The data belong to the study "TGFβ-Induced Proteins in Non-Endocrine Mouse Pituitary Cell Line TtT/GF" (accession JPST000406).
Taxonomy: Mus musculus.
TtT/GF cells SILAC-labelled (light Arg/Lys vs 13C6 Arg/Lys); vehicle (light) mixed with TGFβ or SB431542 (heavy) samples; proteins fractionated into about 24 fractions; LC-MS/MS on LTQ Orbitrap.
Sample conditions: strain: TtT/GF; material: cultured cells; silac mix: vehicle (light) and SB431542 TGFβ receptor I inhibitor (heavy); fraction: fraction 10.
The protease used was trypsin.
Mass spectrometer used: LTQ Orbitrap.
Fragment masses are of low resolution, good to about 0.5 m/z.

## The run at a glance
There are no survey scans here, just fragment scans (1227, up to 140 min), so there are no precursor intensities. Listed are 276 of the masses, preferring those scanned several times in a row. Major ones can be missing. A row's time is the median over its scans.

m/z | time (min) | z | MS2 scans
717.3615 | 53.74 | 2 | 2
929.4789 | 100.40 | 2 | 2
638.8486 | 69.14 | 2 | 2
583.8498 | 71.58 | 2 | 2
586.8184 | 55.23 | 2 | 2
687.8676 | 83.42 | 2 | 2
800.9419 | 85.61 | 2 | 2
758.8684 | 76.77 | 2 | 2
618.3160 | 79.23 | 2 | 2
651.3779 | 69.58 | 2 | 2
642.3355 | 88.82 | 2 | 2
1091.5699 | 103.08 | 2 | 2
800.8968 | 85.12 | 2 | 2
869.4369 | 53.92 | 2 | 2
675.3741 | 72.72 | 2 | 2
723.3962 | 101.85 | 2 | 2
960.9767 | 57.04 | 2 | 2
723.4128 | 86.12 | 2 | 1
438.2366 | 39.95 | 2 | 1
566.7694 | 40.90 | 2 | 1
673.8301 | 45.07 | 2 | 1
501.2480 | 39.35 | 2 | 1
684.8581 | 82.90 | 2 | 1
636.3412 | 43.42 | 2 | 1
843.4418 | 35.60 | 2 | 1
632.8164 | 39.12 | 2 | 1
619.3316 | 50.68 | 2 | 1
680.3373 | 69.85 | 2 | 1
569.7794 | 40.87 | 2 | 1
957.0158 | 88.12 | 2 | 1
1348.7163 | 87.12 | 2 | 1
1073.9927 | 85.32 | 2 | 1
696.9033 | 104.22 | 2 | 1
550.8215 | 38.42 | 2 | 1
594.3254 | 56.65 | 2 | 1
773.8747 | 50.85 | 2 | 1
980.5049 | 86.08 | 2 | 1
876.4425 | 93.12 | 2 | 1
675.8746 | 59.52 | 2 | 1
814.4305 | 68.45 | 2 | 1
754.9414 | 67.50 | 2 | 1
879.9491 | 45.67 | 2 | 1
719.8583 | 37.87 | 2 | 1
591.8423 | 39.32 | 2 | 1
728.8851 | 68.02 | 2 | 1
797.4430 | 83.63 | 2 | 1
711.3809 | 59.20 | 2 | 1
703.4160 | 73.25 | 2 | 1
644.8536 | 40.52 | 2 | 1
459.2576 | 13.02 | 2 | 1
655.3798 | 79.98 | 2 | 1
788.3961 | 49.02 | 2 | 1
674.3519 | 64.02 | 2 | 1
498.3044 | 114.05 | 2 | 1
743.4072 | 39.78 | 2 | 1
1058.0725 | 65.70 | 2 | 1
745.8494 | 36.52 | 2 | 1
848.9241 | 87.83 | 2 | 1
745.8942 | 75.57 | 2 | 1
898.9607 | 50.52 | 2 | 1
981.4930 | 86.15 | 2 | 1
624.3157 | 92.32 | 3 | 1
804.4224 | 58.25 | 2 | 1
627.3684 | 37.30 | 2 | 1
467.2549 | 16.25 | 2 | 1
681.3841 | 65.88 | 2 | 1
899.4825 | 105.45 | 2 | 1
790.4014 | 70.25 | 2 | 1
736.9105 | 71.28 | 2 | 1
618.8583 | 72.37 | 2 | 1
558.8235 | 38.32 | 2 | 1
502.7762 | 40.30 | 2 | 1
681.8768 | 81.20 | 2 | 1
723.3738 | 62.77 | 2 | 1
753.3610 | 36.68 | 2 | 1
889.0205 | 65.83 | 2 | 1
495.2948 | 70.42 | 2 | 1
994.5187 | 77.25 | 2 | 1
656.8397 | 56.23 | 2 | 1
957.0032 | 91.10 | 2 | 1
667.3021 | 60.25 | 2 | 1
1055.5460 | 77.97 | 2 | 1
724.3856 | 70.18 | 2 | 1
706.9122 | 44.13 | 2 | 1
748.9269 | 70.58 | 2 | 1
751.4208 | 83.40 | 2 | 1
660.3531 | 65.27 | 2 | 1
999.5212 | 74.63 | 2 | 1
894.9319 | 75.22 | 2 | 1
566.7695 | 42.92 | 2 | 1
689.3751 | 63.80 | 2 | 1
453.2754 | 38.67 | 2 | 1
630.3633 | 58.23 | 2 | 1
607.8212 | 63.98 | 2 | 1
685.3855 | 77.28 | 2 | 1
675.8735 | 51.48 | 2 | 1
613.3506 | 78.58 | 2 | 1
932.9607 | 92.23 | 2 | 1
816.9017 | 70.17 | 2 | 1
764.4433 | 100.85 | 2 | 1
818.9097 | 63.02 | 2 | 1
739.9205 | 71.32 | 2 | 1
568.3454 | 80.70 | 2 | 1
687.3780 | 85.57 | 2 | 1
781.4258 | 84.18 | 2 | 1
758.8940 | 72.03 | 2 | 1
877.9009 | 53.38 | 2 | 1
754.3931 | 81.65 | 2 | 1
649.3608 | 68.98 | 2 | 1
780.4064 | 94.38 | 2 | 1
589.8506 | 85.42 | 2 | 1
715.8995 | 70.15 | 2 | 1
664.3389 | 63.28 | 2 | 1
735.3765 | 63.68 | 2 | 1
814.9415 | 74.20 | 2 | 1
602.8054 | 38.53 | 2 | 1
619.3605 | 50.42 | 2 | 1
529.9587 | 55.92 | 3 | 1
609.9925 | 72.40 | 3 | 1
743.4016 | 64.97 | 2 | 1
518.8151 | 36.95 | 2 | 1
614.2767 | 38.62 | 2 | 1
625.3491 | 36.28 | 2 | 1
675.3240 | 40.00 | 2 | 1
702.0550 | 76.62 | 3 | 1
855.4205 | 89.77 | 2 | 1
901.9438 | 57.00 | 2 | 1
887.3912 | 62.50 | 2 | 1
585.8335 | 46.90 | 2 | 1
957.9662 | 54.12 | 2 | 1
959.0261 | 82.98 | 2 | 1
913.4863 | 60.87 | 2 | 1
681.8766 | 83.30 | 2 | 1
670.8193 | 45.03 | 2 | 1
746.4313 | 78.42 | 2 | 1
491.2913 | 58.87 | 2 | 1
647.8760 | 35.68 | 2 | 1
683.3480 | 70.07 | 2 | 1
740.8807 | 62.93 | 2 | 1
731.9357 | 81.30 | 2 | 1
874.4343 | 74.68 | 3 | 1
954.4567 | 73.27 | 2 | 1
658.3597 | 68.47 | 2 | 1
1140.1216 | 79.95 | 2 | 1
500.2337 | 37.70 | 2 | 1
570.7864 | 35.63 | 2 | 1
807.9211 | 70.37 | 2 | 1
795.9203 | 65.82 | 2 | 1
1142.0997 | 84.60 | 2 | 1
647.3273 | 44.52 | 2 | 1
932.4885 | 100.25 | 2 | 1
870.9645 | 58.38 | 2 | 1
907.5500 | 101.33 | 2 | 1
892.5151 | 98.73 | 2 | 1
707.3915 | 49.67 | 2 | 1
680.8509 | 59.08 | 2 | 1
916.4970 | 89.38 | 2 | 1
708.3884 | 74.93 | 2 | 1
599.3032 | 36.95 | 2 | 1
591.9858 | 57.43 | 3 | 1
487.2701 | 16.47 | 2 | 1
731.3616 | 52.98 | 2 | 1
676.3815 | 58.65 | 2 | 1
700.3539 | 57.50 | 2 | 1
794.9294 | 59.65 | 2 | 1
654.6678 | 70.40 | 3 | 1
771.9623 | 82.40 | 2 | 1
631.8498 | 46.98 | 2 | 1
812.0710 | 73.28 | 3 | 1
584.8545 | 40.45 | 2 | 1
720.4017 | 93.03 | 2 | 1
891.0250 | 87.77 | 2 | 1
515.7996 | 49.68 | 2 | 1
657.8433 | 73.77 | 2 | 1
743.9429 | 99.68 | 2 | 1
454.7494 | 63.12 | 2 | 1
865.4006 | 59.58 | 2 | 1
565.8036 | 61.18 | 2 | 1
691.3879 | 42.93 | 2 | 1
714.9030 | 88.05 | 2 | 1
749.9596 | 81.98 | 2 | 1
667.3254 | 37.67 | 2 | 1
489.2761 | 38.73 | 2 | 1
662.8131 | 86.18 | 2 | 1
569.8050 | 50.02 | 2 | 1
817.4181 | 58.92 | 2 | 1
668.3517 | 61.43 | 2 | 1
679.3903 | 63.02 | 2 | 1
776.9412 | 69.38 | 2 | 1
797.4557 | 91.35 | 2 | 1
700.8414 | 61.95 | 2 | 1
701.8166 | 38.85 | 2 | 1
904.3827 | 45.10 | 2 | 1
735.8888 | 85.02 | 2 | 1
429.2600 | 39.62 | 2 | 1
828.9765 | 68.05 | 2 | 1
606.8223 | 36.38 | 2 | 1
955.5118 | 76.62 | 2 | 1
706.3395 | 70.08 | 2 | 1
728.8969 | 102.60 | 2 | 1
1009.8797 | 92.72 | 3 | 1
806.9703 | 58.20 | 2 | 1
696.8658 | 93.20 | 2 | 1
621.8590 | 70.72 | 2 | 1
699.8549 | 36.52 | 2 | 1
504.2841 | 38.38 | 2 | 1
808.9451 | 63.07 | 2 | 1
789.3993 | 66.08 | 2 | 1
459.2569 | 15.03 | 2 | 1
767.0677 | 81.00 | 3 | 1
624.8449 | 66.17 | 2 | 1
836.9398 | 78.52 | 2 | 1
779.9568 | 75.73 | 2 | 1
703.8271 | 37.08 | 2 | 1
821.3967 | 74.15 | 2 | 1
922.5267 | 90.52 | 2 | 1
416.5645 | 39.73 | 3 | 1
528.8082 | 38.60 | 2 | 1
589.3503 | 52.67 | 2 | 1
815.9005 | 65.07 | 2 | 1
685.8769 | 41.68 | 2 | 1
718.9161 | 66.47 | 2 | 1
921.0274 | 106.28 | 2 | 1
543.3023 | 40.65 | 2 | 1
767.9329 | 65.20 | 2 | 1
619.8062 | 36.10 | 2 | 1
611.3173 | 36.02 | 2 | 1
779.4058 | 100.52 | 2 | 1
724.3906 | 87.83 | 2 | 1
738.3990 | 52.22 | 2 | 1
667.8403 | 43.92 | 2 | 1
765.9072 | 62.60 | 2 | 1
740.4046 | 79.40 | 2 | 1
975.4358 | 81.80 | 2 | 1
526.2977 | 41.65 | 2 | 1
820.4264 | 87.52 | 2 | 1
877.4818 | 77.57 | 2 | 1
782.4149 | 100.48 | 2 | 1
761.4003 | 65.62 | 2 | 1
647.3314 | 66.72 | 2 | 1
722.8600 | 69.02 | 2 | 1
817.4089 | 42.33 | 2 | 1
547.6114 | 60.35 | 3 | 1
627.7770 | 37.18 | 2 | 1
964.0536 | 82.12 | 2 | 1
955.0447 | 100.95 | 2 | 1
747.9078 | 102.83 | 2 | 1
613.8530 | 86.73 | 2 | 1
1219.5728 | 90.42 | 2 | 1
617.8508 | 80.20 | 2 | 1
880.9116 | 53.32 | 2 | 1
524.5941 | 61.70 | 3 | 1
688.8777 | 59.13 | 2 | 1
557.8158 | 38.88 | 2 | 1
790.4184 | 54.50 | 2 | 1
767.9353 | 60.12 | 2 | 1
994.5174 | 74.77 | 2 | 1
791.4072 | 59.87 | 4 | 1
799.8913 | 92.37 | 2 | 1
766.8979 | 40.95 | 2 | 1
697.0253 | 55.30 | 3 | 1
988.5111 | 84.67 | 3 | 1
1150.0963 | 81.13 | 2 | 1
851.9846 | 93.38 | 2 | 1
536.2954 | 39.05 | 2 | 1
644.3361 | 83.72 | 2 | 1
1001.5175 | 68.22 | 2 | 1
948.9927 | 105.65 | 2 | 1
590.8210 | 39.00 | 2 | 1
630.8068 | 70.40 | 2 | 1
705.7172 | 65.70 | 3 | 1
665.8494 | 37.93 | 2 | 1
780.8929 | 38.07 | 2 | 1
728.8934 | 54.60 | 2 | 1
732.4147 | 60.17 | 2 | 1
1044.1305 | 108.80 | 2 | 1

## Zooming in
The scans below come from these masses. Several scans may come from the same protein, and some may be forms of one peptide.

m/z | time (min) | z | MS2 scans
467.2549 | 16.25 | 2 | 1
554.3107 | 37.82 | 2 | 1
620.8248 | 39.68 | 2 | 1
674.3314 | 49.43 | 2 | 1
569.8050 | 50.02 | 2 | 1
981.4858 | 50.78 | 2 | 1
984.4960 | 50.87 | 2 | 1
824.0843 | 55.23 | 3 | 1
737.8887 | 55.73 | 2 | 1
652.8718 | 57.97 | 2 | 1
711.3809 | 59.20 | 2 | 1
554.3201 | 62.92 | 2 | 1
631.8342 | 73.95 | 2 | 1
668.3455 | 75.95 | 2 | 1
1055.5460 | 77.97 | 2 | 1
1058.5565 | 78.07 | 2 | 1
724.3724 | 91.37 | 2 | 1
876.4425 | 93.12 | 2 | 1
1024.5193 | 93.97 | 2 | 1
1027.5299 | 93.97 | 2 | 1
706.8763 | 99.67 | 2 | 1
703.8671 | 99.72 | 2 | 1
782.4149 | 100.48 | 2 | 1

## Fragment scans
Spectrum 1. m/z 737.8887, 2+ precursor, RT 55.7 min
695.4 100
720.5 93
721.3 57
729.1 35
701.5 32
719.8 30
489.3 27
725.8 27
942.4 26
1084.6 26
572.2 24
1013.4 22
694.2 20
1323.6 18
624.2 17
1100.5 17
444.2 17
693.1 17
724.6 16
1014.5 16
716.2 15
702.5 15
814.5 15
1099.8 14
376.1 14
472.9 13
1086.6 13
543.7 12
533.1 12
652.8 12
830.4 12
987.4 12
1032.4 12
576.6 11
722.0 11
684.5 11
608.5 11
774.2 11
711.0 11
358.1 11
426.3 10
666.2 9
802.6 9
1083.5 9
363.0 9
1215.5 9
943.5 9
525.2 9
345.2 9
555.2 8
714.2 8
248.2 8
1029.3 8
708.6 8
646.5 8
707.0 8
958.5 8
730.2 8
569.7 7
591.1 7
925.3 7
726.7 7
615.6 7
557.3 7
Plausible peptides:
* VAGYAAQLEQYQK[Label:13C(6)], secure
Peak annotations: y(3)-H2O 426.3 | y(3) or b(5)-H2O 444.2 | b(6) 533.1 | y(4)-NH3 555.2 | y(4) 572.2 | y(10)-H2O 2+ 615.6 | y(10) 2+ 624.2 | y(11) 2+ 652.8 | y(5) 701.5 | y(5) isotope 702.5 | parent-H2O 2+ 729.1 | y(6) 814.5 | y(7)-NH3 925.3 | y(7) 942.4 | y(7) isotope 943.5 | y(8) or b(10)-H2O 1013.4 | y(9) 1084.6

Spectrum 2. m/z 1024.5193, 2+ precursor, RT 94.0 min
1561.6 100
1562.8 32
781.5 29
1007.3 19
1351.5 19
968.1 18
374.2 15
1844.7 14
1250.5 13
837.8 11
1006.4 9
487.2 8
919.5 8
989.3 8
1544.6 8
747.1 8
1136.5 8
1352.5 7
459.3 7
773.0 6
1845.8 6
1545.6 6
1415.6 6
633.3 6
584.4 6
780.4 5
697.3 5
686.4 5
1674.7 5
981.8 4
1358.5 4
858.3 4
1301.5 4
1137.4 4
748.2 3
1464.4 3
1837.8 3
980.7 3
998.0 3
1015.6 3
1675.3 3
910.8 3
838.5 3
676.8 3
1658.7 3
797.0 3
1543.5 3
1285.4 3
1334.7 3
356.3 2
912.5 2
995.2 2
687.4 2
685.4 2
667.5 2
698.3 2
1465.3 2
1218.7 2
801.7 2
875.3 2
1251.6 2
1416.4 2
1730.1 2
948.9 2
Plausible peptides:
* IPYLPITNFNQNWQDGK, secure
Peak annotations: b(3)-H2O 356.3 | b(3) 374.2 | a(4) 459.3 | b(4) 487.2 | b(5) 584.4 | y(5) 633.3 | b(6) 697.3 | b(6) isotope 698.3 | y(6) 747.1 | y(6) isotope 748.2 | b(7)-H2O 780.4 | y(13) 2+ 781.5 | y(14) 2+ 837.8 | y(7)-NH3 858.3 | y(7) 875.3 | b(8) 912.5 | y(15) 2+ 919.5 | y(16) 2+ 968.1 | y(8) 989.3 | parent-H2O 2+ 1015.6 | y(9) 1136.5 | y(9) isotope 1137.4 | y(10) 1250.5 | y(10) isotope 1251.6 | b(11) 1301.5 | y(11) 1351.5 | y(11) isotope 1352.5 | b(12) 1415.6 | b(12) isotope 1416.4 | y(13)-H2O 1543.5 | y(13)-NH3 1544.6 | y(13)-NH3 isotope 1545.6 | y(13) 1561.6 | y(13) isotope 1562.8 | y(14) 1674.7 | y(15) 1837.8 | b(15) 1844.7 | b(15) isotope 1845.8

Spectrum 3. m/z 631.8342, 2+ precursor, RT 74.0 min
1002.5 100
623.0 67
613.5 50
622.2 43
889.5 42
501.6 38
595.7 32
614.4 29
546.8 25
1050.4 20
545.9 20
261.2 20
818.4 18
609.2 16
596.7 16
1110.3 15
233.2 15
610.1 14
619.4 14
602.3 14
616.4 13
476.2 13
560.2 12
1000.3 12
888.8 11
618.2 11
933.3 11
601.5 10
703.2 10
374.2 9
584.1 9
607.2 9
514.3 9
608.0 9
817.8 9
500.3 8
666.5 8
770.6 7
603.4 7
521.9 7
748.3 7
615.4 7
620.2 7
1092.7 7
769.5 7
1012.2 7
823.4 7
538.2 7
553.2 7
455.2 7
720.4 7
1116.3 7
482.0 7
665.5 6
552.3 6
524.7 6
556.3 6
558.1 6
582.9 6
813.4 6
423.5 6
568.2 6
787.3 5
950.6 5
Plausible peptides:
* FLLADNLYC[Carbamidomethyl]K[Label:13C(6)], secure
Peak annotations: a(2) 233.2 | b(2) 261.2 | b(3) 374.2 | y(3) 476.2 | y(8) 2+ 501.6 | b(5) 560.2 | parent-H2O 2+ 623.0 | y(5) 703.2 | b(7)-H2O 769.5 | b(7)-NH3 770.6 | b(7) 787.3 | y(6) 818.4 | y(7) 889.5 | b(8) 950.6 | y(8) 1002.5

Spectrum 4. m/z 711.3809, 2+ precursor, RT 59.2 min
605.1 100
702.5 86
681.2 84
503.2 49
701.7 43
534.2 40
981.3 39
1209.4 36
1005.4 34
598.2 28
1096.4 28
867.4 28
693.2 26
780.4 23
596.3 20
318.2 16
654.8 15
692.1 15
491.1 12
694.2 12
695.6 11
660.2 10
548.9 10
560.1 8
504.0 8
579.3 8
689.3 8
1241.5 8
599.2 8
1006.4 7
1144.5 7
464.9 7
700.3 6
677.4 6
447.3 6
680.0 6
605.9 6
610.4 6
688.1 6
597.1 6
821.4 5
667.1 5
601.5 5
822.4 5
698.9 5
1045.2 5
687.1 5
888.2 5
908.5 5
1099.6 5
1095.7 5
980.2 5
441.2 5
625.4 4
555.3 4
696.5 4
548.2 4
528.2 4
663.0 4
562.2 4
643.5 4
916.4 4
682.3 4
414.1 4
Plausible peptides:
* IVLDNSVFSEHR[Label:13C(6)], secure
Peak annotations: y(2) 318.2 | b(4) 441.2 | y(3) 447.3 | y(8) 2+ 491.1 | y(4) 534.2 | y(9) 2+ 548.9 | b(5) 555.3 | y(10)-H2O 2+ 596.3 | y(10) 2+ 605.1 | y(11) 2+ 654.8 | y(5) 681.2 | y(5) isotope 682.3 | parent-H2O 2+ 702.5 | y(6) 780.4 | y(7) 867.4 | y(8) 981.3 | y(9) 1096.4 | y(10) 1209.4 | b(11) 1241.5

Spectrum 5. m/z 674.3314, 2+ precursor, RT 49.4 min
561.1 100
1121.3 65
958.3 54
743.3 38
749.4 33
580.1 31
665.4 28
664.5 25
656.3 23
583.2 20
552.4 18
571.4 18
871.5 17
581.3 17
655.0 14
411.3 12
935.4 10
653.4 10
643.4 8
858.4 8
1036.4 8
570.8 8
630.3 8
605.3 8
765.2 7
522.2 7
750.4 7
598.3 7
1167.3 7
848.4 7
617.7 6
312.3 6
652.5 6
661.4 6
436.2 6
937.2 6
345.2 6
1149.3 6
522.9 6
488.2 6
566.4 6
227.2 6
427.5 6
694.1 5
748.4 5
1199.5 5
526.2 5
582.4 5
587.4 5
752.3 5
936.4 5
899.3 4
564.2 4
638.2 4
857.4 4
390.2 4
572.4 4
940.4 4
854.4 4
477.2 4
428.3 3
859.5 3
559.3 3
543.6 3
Plausible peptides:
* ILYSQC[Carbamidomethyl]GDVMR[Label:13C(6)], secure
Peak annotations: b(2) 227.2 | b(3) 390.2 | y(3) 411.3 | y(7) 2+ 436.2 | b(4) 477.2 | y(4) 526.2 | y(9)-H2O 2+ 552.4 | y(9) 2+ 561.1 | y(5) 583.2 | b(5)-H2O 587.4 | b(5) 605.3 | y(10) 2+ 617.7 | parent-H2O 2+ 665.4 | y(6) 743.3 | b(6) 765.2 | y(7)-NH3 854.4 | y(7) 871.5 | b(8) 937.2 | y(8)-H2O 940.4 | y(8) 958.3 | b(9) 1036.4 | y(9) 1121.3

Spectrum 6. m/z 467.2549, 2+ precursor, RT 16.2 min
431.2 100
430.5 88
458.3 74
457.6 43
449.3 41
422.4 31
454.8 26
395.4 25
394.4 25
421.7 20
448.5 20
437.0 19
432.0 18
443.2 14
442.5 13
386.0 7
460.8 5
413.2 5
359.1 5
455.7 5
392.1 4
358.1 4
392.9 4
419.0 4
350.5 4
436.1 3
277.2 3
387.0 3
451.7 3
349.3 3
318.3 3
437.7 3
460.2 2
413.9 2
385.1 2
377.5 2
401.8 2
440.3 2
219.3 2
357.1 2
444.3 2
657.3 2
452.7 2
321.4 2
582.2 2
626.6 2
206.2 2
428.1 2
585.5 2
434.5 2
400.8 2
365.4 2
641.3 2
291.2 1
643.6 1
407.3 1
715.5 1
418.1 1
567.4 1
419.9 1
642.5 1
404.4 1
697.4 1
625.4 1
Plausible peptides: no reliable match

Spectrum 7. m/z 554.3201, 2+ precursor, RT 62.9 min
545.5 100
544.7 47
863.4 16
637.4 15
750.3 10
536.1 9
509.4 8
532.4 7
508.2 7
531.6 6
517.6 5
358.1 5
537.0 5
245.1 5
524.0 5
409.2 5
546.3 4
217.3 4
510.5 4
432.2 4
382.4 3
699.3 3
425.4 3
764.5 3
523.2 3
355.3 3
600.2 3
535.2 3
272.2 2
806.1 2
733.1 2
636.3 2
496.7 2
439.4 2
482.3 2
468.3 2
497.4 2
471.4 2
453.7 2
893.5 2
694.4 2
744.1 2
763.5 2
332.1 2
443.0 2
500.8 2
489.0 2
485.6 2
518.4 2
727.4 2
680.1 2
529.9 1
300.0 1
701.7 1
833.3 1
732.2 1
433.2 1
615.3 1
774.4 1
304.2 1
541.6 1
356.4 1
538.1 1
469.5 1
Plausible peptides:
* MILLEVNNR[Label:13C(6)], secure
Peak annotations: b(2) 245.1 | b(3) 358.1 | y(3) 409.2 | y(7) 2+ 432.2 | y(4) 508.2 | parent-H2O 2+ 545.5 | y(5) 637.4 | b(6) 699.3 | y(6) 750.3 | y(7) 863.4

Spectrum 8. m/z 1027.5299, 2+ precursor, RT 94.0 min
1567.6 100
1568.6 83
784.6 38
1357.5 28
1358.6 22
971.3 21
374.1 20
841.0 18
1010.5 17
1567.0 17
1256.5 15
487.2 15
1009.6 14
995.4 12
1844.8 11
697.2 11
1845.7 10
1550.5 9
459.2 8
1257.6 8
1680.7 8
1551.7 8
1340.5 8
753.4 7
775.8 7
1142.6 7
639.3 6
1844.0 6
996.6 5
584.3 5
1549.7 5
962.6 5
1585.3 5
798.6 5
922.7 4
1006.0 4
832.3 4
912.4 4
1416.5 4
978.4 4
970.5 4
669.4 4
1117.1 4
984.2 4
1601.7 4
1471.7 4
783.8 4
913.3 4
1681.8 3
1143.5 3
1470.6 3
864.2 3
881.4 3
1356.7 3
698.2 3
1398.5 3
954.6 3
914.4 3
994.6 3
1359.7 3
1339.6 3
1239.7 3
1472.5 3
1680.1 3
Compared with scan 2, the neutral mass is about 6.02 Da heavier. Shared peaks include that scan's b(3), b(4), b(5), b(6), b(8) and b(15). Moved by the same mass: scan 2's y(5) to 639.3, y(6) to 753.4, y(7) to 881.4, y(8) to 995.4, y(10) to 1256.5.
Plausible peptides:
* IPYLPITNFNQNWQDGK[Label:13C(6)], secure
Peak annotations: b(3) 374.1 | a(4) 459.2 | b(4) 487.2 | b(5) 584.3 | y(5) 639.3 | a(6) 669.4 | b(6) 697.2 | b(6) isotope 698.2 | y(6) 753.4 | y(13) 2+ 784.6 | y(14) 2+ 841.0 | y(7) 881.4 | b(8) 912.4 | y(16) 2+ 971.3 | y(8)-NH3 978.4 | y(8) 995.4 | y(8) isotope 996.6 | y(10) 1256.5 | y(10) isotope 1257.6 | y(11)-H2O 1339.6 | y(11)-NH3 1340.5 | y(11) 1357.5 | y(11) isotope 1358.6 | y(12) 1470.6 | y(12) isotope 1471.7 | y(13)-H2O 1549.7 | y(13) 1567.6 | y(13) isotope 1568.6 | b(13) 1601.7 | y(14) 1680.7 | y(14) isotope 1681.8 | y(15) 1844.0 | b(15) 1844.8 | b(15) isotope 1845.7

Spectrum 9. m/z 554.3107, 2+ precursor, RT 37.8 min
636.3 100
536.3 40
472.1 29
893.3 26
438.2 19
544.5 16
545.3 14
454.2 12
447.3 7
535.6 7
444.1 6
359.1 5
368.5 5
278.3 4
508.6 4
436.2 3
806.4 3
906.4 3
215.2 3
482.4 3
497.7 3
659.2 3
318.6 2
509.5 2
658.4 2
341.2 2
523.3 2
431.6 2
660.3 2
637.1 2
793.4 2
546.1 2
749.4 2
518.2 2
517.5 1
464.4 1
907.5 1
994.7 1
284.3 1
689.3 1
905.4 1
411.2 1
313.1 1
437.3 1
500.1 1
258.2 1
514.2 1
Plausible peptides:
* ITSGIPQTER[Label:13C(6)], secure
Peak annotations: b(2) 215.2 | y(5) 2+ 318.6 | b(4)-H2O 341.2 | b(4) 359.1 | y(8)-H2O 2+ 438.2 | y(8) 2+ 447.3 | b(5)-H2O 454.2 | b(5) 472.1 | y(9) 2+ 497.7 | y(5) 636.3 | y(5) isotope 637.1 | y(7) 806.4 | y(8) 893.3

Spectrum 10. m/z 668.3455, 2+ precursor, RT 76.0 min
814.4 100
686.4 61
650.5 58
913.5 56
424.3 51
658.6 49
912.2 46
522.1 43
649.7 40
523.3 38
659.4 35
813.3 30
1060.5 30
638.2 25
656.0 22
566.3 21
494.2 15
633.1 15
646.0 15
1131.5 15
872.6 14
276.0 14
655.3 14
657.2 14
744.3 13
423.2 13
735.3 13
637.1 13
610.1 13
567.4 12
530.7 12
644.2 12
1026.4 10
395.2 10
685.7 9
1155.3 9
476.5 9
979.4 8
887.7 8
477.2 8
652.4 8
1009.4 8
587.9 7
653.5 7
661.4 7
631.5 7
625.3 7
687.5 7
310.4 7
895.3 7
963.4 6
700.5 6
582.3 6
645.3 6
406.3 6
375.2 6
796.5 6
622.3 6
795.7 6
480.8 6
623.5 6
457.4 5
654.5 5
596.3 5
Plausible peptides:
* GFAFVQYVNER[Label:13C(6)], secure
Peak annotations: b(3) 276.0 | a(4) 395.2 | b(4) 423.2 | y(3) 424.3 | y(7) 2+ 457.4 | b(5) 522.1 | y(8) 2+ 530.7 | y(9) 2+ 566.3 | a(6) 622.3 | y(5) 686.4 | y(5) isotope 687.5 | b(7) 813.3 | y(6) 814.4 | y(7) 913.5 | b(9)-NH3 1009.4 | b(9) 1026.4 | y(8) 1060.5 | y(9) 1131.5

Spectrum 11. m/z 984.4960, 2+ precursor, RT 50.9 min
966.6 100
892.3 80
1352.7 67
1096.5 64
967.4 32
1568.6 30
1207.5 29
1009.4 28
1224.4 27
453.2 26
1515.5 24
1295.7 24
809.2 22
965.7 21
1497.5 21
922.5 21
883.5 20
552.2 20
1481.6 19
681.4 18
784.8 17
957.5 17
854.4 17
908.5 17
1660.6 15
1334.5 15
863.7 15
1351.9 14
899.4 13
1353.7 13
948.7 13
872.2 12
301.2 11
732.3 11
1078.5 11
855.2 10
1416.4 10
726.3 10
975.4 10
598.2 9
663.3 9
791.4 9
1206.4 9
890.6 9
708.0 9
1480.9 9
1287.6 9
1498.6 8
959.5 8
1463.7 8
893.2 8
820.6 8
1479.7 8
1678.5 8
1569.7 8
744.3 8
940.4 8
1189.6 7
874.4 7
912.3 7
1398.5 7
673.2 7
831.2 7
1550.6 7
Plausible peptides:
* AIGSASEGAQSSLQEVYHK[Label:13C(6)], secure
Peak annotations: a(4) 301.2 | y(3) 453.2 | y(4) 552.2 | b(7)-H2O 598.2 | y(5)-H2O 663.3 | b(8) 673.2 | y(5) 681.4 | b(9)-H2O 726.3 | b(9) 744.3 | y(14) 2+ 784.8 | y(6) 809.2 | y(15) 2+ 820.6 | b(10)-H2O 854.4 | b(10)-H2O isotope 855.2 | y(16) 2+ 863.7 | b(10) 872.2 | y(17) 2+ 892.3 | b(18) 2+ 908.5 | y(7) 922.5 | b(11) 959.5 | parent-H2O 2+ 975.4 | y(8) 1009.4 | y(9)-H2O 1078.5 | y(9) 1096.5 | y(10)-NH3 1207.5 | y(10) 1224.4 | b(14) 1287.6 | y(11) 1295.7 | y(12)-H2O 1334.5 | y(12) 1352.7 | y(12) isotope 1353.7 | b(15)-H2O 1398.5 | b(15) 1416.4 | y(13)-H2O 1463.7 | y(13) 1481.6 | b(16)-H2O 1497.5 | b(16)-H2O isotope 1498.6 | b(16) 1515.5 | y(14)-H2O 1550.6 | y(14) 1568.6 | y(14) isotope 1569.7 | b(17)-H2O 1660.6 | b(17) 1678.5

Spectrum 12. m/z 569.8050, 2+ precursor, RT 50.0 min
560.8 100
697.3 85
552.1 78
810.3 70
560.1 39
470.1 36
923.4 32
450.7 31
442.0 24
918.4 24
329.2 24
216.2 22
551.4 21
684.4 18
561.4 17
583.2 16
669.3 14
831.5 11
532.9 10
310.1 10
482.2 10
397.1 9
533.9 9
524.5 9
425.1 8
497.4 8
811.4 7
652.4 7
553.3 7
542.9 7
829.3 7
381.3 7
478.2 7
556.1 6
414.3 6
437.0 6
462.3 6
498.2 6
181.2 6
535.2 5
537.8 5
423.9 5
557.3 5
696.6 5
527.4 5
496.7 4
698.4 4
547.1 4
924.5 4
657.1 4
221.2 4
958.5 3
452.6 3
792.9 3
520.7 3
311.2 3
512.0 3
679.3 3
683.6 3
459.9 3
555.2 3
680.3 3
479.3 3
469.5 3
Plausible peptides:
* TNLLQVC[Carbamidomethyl]ER[Label:13C(6)], secure
Peak annotations: b(2) 216.2 | y(2) 310.1 | b(3) 329.2 | b(4)-NH3 425.1 | b(4) 442.0 | y(7) 2+ 462.3 | y(3) 470.1 | parent-H2O 2+ 560.8 | b(6) 669.3 | y(5)-H2O 679.3 | y(5) 697.3 | y(5) isotope 698.4 | y(6) 810.3 | b(7) 829.3 | y(7) 923.4 | y(7) isotope 924.5 | b(8) 958.5

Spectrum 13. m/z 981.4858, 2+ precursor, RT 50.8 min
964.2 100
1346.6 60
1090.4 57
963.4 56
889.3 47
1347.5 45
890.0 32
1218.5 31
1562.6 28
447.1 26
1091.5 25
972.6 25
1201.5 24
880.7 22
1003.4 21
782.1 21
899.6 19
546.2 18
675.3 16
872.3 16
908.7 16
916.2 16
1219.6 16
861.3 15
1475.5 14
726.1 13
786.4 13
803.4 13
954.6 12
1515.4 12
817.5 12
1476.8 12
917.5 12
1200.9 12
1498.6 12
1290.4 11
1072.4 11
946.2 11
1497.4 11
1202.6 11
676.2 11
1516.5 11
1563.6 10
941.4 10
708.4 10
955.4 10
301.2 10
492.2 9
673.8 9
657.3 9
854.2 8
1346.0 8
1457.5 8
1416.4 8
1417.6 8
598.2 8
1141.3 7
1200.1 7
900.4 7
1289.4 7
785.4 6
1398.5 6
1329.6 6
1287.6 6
Compared with scan 11, the neutral mass is about 6.02 Da lighter. The peaks in common include that scan's b(10), b(14) and b(15). Moved by the same mass: scan 11's y(3) to 447.1, y(4) to 546.2, y(5) to 675.3, y(8) to 1003.4, y(9) to 1090.4.
Plausible peptides:
* AIGSASEGAQSSLQEVYHK, secure
Peak annotations: y(3) 447.1 | y(4) 546.2 | b(7)-H2O 598.2 | y(5)-H2O 657.3 | y(12) 2+ 673.8 | y(5) 675.3 | b(9)-H2O 726.1 | y(6)-H2O 785.4 | y(15) 2+ 817.5 | b(10)-H2O 854.2 | y(16) 2+ 861.3 | b(10) 872.3 | y(17) 2+ 889.3 | b(11)-H2O 941.4 | parent-H2O 2+ 972.6 | y(8) 1003.4 | y(9)-H2O 1072.4 | y(9) 1090.4 | y(9) isotope 1091.5 | y(10)-NH3 1201.5 | y(10)-NH3 isotope 1202.6 | y(10) 1218.5 | y(10) isotope 1219.6 | b(14) 1287.6 | y(11) 1289.4 | y(12)-NH3 1329.6 | y(12) 1346.6 | y(12) isotope 1347.5 | b(15)-H2O 1398.5 | b(15) 1416.4 | y(13)-H2O 1457.5 | y(13) 1475.5 | b(16)-NH3 1498.6 | y(14) 1562.6 | y(14) isotope 1563.6

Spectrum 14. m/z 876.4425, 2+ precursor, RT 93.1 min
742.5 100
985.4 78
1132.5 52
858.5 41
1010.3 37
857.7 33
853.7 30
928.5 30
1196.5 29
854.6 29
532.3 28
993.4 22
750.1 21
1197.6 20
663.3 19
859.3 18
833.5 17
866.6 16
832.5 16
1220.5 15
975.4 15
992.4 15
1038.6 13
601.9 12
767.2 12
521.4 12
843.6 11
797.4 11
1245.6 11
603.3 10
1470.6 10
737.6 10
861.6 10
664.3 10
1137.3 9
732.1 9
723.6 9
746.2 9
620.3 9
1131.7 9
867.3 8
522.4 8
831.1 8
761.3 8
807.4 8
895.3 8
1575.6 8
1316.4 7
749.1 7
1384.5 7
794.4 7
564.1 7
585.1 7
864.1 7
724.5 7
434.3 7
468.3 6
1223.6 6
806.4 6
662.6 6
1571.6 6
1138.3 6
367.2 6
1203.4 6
Plausible peptides:
* SAFSNLFGGEPLSYTR[Label:13C(6)], secure
Peak annotations: y(4) 532.3 | b(6)-NH3 603.3 | b(6) 620.3 | y(6) 742.5 | b(7) 767.2 | y(14) 2+ 797.4 | b(8)-H2O 806.4 | b(8)-NH3 807.4 | y(8) 928.5 | y(9) 985.4 | b(10)-H2O 992.4 | b(10)-NH3 993.4 | b(10) 1010.3 | y(10) 1132.5 | b(12)-NH3 1203.4 | b(12) 1220.5 | y(11) 1245.6 | b(14) 1470.6 | b(15) 1571.6 | y(14)-H2O 1575.6

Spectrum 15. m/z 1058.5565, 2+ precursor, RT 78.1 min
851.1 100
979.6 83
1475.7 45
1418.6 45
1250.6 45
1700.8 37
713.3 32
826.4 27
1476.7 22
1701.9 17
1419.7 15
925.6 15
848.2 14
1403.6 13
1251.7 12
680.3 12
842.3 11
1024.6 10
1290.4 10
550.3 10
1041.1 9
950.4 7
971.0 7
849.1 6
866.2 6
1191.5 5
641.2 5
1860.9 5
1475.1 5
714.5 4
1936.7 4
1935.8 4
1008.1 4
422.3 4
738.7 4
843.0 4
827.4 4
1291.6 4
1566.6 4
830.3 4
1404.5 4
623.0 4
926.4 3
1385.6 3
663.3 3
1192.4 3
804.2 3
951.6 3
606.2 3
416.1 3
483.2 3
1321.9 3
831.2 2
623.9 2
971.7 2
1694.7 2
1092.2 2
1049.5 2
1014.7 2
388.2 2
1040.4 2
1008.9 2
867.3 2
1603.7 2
Plausible peptides:
* TGPC[Carbamidomethyl]PQGPAPEVVIYQQLR[Label:13C(6)], secure
Peak annotations: a(4) 388.2 | b(4) 416.1 | y(3) 422.3 | y(4) 550.3 | b(6)-H2O 623.0 | b(6) 641.2 | b(7)-H2O 680.3 | y(5) 713.3 | y(5) isotope 714.5 | y(6) 826.4 | y(6) isotope 827.4 | y(15)-H2O 2+ or y(15)-NH3 2+ 842.3 | b(9)-H2O 848.2 | b(9)-H2O isotope 849.1 | y(15) 2+ 851.1 | b(9) 866.2 | b(9) isotope 867.3 | y(7) 925.6 | y(7) isotope 926.4 | y(17) 2+ 979.6 | y(18) 2+ 1008.1 | y(8) 1024.6 | parent-H2O 2+ 1049.5 | b(12) 1191.5 | b(12) isotope 1192.4 | y(10) 1250.6 | y(10) isotope 1251.7 | b(13) 1290.4 | b(14)-H2O 1385.6 | b(14) 1403.6 | b(14) isotope 1404.5 | y(12) 1418.6 | y(12) isotope 1419.7 | y(13) 1475.7 | y(13) isotope 1476.7 | b(15) 1566.6 | y(14) 1603.7 | b(16) 1694.7 | y(15) 1700.8 | y(15) isotope 1701.9 | y(16) 1860.9 | b(18) 1935.8 | b(18) isotope 1936.7

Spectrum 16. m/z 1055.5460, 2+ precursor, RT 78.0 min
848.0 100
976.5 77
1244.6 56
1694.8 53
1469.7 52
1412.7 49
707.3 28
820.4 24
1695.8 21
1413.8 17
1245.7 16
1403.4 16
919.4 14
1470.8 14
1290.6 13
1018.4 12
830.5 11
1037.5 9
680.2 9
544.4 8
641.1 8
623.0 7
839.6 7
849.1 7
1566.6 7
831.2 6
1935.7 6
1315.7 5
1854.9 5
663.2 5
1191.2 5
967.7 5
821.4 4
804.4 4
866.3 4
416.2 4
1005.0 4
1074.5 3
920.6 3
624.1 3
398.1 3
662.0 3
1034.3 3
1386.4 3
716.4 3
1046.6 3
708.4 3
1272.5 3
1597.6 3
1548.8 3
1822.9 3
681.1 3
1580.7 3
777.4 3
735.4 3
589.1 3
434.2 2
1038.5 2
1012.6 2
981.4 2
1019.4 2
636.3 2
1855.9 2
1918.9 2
Compared with scan 15, the neutral mass is about 6.02 Da lighter. Recurring here: that scan's b(6), b(9), b(13), b(14) and b(15). Shifted by that mass: scan 15's y(4) to 544.4, y(5) to 707.3, y(6) to 820.4, y(7) to 919.4, y(8) to 1018.4.
Plausible peptides:
* TGPC[Carbamidomethyl]PQGPAPEVVIYQQLR, secure
Peak annotations: y(4) 544.4 | b(6) 641.1 | b(7)-H2O 680.2 | y(5) 707.3 | y(5) isotope 708.4 | y(13) 2+ 735.4 | b(8)-H2O 777.4 | y(6) 820.4 | y(6) isotope 821.4 | y(15) 2+ 848.0 | b(9) 866.3 | y(7) 919.4 | y(7) isotope 920.6 | y(17) 2+ 976.5 | y(18) 2+ 1005.0 | y(8) 1018.4 | y(8) isotope 1019.4 | parent-H2O 2+ 1046.6 | b(11)-H2O 1074.5 | y(10) 1244.6 | y(10) isotope 1245.7 | b(13)-H2O 1272.5 | b(13) 1290.6 | y(11) 1315.7 | b(14) 1403.4 | y(12) 1412.7 | y(12) isotope 1413.8 | y(13) 1469.7 | y(13) isotope 1470.8 | b(15)-H2O 1548.8 | b(15) 1566.6 | y(14)-NH3 1580.7 | y(15) or b(16) 1694.8 | b(17) 1822.9 | y(16) 1854.9 | y(16) isotope 1855.9 | b(18)-NH3 1918.9

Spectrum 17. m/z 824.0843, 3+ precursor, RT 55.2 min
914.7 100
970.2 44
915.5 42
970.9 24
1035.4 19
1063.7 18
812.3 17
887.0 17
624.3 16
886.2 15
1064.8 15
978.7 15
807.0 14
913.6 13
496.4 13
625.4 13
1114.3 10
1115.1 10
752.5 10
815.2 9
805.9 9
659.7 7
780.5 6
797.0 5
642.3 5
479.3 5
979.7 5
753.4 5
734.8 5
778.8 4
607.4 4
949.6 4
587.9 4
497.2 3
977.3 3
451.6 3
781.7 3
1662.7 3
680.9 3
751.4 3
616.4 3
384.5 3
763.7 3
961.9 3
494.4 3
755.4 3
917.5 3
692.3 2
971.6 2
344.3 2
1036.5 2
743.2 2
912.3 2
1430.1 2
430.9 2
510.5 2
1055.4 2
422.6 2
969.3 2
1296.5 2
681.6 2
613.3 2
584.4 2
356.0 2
Plausible peptides:
* GGQTGLQGPGLSVSGPQGHLESESGK[Label:13C(6)], secure
Peak annotations: b(4) 344.3 | y(11) 2+ 587.9 | y(12) 2+ 616.4 | b(7)-H2O or y(6)-H2O 624.3 | y(13) 2+ 659.7 | b(17)-H2O 2+ 752.5 | y(7) 755.4 | y(18) 2+ 886.2 | y(19) 2+ or b(20) 2+ 914.7 | y(20)-H2O 2+ 970.2 | y(21) 2+ or b(12)-H2O 1035.4 | y(23) 2+ 1114.3 | b(15) 1296.5

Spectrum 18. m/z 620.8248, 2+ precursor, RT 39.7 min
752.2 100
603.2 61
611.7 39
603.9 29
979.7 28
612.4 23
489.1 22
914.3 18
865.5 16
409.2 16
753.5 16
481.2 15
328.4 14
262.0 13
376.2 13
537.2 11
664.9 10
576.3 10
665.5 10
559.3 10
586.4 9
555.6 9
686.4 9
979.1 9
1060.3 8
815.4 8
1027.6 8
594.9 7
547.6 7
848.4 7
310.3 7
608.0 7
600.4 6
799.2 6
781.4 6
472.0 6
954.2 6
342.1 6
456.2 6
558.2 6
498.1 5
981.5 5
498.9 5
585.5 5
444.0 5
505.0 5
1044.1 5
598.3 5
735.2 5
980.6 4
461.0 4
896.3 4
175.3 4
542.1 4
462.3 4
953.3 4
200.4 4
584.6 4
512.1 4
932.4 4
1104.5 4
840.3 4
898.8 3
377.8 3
Plausible peptides:
* FNNLSQQVER[Label:13C(6)], secure
Peak annotations: b(2) 262.0 | y(2) 310.3 | b(3) 376.2 | y(3) 409.2 | y(8)-H2O 2+ 481.2 | b(4) 489.1 | y(4) 537.2 | b(5)-H2O 558.2 | b(5)-NH3 559.3 | b(5) 576.3 | parent-H2O 2+ 611.7 | y(5) 665.5 | b(6)-H2O 686.4 | y(6)-NH3 735.2 | y(6) 752.2 | b(7)-NH3 815.4 | y(7)-NH3 848.4 | y(7) 865.5 | b(8)-NH3 914.3 | y(8) 979.7 | y(8) isotope 980.6 | b(9) 1060.3

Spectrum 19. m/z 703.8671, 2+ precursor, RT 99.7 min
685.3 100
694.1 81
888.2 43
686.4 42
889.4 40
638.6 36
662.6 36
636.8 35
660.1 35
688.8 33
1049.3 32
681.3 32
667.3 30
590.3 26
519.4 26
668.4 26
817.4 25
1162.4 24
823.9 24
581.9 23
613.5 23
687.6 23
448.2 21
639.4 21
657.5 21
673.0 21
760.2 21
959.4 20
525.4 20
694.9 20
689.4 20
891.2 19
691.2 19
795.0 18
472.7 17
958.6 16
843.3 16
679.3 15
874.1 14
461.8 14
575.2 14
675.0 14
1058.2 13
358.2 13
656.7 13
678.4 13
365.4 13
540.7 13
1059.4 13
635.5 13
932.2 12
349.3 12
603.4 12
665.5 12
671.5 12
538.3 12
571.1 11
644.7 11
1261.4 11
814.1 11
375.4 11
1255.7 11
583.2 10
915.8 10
Plausible peptides:
* MLLC[Carbamidomethyl]EAVAAVMAK, secure
Peak annotations: y(3) 349.3 | b(3) 358.2 | y(4) 448.2 | y(5) 519.4 | y(10) 2+ 525.4 | y(11) 2+ 581.9 | y(6) 590.3 | y(12) 2+ 638.6 | y(7) 689.4 | y(8) 760.2 | b(7) 817.4 | b(8) 888.2 | y(9) 889.4 | b(9) 959.4 | y(10) 1049.3 | y(11) 1162.4

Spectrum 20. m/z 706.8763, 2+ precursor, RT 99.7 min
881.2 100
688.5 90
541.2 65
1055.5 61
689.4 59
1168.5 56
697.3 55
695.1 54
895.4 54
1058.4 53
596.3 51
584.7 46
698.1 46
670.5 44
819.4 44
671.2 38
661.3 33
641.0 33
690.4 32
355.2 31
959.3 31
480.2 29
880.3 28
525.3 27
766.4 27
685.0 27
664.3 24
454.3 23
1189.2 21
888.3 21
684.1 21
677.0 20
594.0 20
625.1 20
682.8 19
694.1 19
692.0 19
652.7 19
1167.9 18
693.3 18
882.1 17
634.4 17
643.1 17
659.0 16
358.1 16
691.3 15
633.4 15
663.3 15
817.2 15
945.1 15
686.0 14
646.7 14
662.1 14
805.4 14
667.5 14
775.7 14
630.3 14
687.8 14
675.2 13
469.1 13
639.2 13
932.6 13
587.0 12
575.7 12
Relative to scan 19, this peptide measures about 6.02 Da heavier. The peaks in common include that scan's b(3), b(7), b(8) and b(9). Shifted by that mass: scan 19's y(3) to 355.2, y(4) to 454.3, y(5) to 525.3, y(6) to 596.3, y(8) to 766.4.
Plausible peptides:
* MLLC[Carbamidomethyl]EAVAAVMAK[Label:13C(6)], secure
Peak annotations: y(3) 355.2 | b(3) 358.1 | y(4) 454.3 | y(5) 525.3 | y(11) 2+ 584.7 | y(6) 596.3 | y(8) 766.4 | b(7) 817.2 | b(8) 888.3 | y(9) 895.4 | b(9) 959.3 | y(10) 1055.5 | b(10) 1058.4 | y(11) 1168.5

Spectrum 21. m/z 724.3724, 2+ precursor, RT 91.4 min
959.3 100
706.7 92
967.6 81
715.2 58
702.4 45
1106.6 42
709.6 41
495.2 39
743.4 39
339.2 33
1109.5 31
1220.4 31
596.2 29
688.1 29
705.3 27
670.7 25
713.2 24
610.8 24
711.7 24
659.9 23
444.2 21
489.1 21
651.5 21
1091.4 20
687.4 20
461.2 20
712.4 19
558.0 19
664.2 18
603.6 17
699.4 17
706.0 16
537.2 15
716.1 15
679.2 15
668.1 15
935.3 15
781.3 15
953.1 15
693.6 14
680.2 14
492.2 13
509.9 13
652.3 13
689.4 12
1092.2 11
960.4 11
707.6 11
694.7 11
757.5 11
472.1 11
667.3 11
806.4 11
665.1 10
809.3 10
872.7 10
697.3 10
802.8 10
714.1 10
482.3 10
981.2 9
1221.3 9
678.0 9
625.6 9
Plausible peptides:
* AGVNFSEFTGVWK[Label:13C(6)], secure
Peak annotations: y(2) 339.2 | a(5) 461.2 | b(5)-NH3 472.1 | b(5) 489.1 | y(4) 495.2 | y(5) 596.2 | y(10) 2+ 610.8 | b(7)-NH3 688.1 | b(7) 705.3 | parent-H2O 2+ 715.2 | y(6) 743.4 | b(9)-H2O 935.3 | y(8) 959.3 | y(8) isotope 960.4 | b(11)-H2O 1091.4 | b(11)-H2O isotope 1092.2 | y(9) 1106.6 | b(11) 1109.5 | y(10) 1220.4 | y(10) isotope 1221.3

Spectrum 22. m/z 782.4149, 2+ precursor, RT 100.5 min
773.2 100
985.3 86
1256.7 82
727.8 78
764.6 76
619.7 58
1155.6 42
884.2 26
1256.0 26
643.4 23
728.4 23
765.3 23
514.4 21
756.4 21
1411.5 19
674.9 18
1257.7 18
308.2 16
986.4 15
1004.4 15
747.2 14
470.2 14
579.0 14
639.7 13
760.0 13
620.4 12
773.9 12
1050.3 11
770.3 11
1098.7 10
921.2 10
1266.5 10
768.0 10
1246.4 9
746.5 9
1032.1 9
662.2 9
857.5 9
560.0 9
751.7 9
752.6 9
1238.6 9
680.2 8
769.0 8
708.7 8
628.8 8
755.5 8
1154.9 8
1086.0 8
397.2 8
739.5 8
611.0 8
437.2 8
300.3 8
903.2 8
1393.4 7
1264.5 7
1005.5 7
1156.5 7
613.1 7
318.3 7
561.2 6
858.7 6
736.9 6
Plausible peptides:
* FC[Carbamidomethyl]TGLTQIETLFK[Label:13C(6)], secure
Peak annotations: y(2) 300.3 | b(2) 308.2 | y(4) 514.4 | b(5) 579.0 | y(11) 2+ 628.8 | y(5) 643.4 | b(6)-H2O 662.2 | b(6) 680.2 | y(12) 2+ 708.7 | y(6)-NH3 739.5 | y(6) 756.4 | parent-H2O 2+ 773.2 | y(7) 884.2 | b(8)-H2O 903.2 | b(8) 921.2 | y(8) 985.3 | y(8) isotope 986.4 | b(9) 1050.3 | y(9) 1098.7 | y(10) 1155.6 | y(10) isotope 1156.5 | y(11)-H2O 1238.6 | b(11)-H2O 1246.4 | y(11) 1256.7 | y(11) isotope 1257.7 | b(11) 1264.5 | b(12) 1411.5

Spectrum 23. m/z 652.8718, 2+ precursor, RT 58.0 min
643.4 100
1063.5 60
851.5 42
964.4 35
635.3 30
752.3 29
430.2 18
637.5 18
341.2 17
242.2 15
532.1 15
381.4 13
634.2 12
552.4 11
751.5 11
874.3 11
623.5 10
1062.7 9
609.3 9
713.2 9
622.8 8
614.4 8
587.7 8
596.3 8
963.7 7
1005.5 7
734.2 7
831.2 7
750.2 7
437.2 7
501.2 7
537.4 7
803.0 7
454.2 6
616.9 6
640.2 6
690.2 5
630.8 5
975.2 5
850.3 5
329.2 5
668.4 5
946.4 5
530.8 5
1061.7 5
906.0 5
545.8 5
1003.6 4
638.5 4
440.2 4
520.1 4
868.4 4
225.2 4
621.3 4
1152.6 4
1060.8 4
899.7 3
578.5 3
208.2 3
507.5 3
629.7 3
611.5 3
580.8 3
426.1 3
Plausible peptides:
* IQVLVEADHFK[Label:13C(6)], secure
Peak annotations: b(2)-NH3 225.2 | b(2) 242.2 | b(3) 341.2 | b(4) 454.2 | y(4) 552.4 | y(10) 2+ 596.3 | y(5) 623.5 | parent-H2O 2+ 643.4 | y(6) 752.3 | y(7) 851.5 | b(8) 868.4 | y(8) 964.4 | b(9) 1005.5 | y(9) 1063.5 | b(10) 1152.6

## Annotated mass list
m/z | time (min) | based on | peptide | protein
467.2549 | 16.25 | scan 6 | unassigned | -
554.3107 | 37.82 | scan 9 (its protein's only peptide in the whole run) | ITSGIPQTER[Label:13C(6)] | Sarnp (rests on one peptide)
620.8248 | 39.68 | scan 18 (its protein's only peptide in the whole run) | FNNLSQQVER[Label:13C(6)] | Ppl (rests on one peptide)
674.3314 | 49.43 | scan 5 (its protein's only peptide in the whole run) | ILYSQC[Carbamidomethyl]GDVMR[Label:13C(6)] | Myl6 (rests on one peptide)
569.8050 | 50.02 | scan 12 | TNLLQVC[Carbamidomethyl]ER[Label:13C(6)] | Vcl
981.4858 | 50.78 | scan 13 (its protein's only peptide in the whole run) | AIGSASEGAQSSLQEVYHK | Psma5 (rests on one peptide)
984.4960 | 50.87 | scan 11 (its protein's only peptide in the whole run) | AIGSASEGAQSSLQEVYHK[Label:13C(6)] | Psma5 (rests on one peptide)
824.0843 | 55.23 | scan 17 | GGQTGLQGPGLSVSGPQGHLESESGK[Label:13C(6)] | Ahnak
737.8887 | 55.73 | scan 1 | VAGYAAQLEQYQK[Label:13C(6)] | Napa
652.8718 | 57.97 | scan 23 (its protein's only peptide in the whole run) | IQVLVEADHFK[Label:13C(6)] | Lgals3 (rests on one peptide)
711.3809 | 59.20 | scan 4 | IVLDNSVFSEHR[Label:13C(6)] | Cltc
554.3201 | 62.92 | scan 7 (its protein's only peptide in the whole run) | MILLEVNNR[Label:13C(6)] | Arpc2 (rests on one peptide)
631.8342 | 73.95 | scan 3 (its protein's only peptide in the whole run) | FLLADNLYC[Carbamidomethyl]K[Label:13C(6)] | Vbp1 (rests on one peptide)
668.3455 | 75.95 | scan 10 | GFAFVQYVNER[Label:13C(6)] | Hnrnpc
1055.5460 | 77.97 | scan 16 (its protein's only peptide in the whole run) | TGPC[Carbamidomethyl]PQGPAPEVVIYQQLR | Ptgr1 (rests on one peptide)
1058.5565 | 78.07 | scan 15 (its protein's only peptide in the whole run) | TGPC[Carbamidomethyl]PQGPAPEVVIYQQLR[Label:13C(6)] | Ptgr1 (rests on one peptide)
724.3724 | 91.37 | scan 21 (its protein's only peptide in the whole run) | AGVNFSEFTGVWK[Label:13C(6)] | Pdcd6 (rests on one peptide)
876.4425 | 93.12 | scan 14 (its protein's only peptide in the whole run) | SAFSNLFGGEPLSYTR[Label:13C(6)] | Tfrc (rests on one peptide)
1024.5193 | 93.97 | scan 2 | IPYLPITNFNQNWQDGK | Flnb
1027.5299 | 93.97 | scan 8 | IPYLPITNFNQNWQDGK[Label:13C(6)] | Flnb
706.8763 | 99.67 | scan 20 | MLLC[Carbamidomethyl]EAVAAVMAK[Label:13C(6)] | Rars1
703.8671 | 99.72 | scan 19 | MLLC[Carbamidomethyl]EAVAAVMAK | Rars1
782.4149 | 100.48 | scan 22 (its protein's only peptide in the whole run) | FC[Carbamidomethyl]TGLTQIETLFK[Label:13C(6)] | Ckb (rests on one peptide)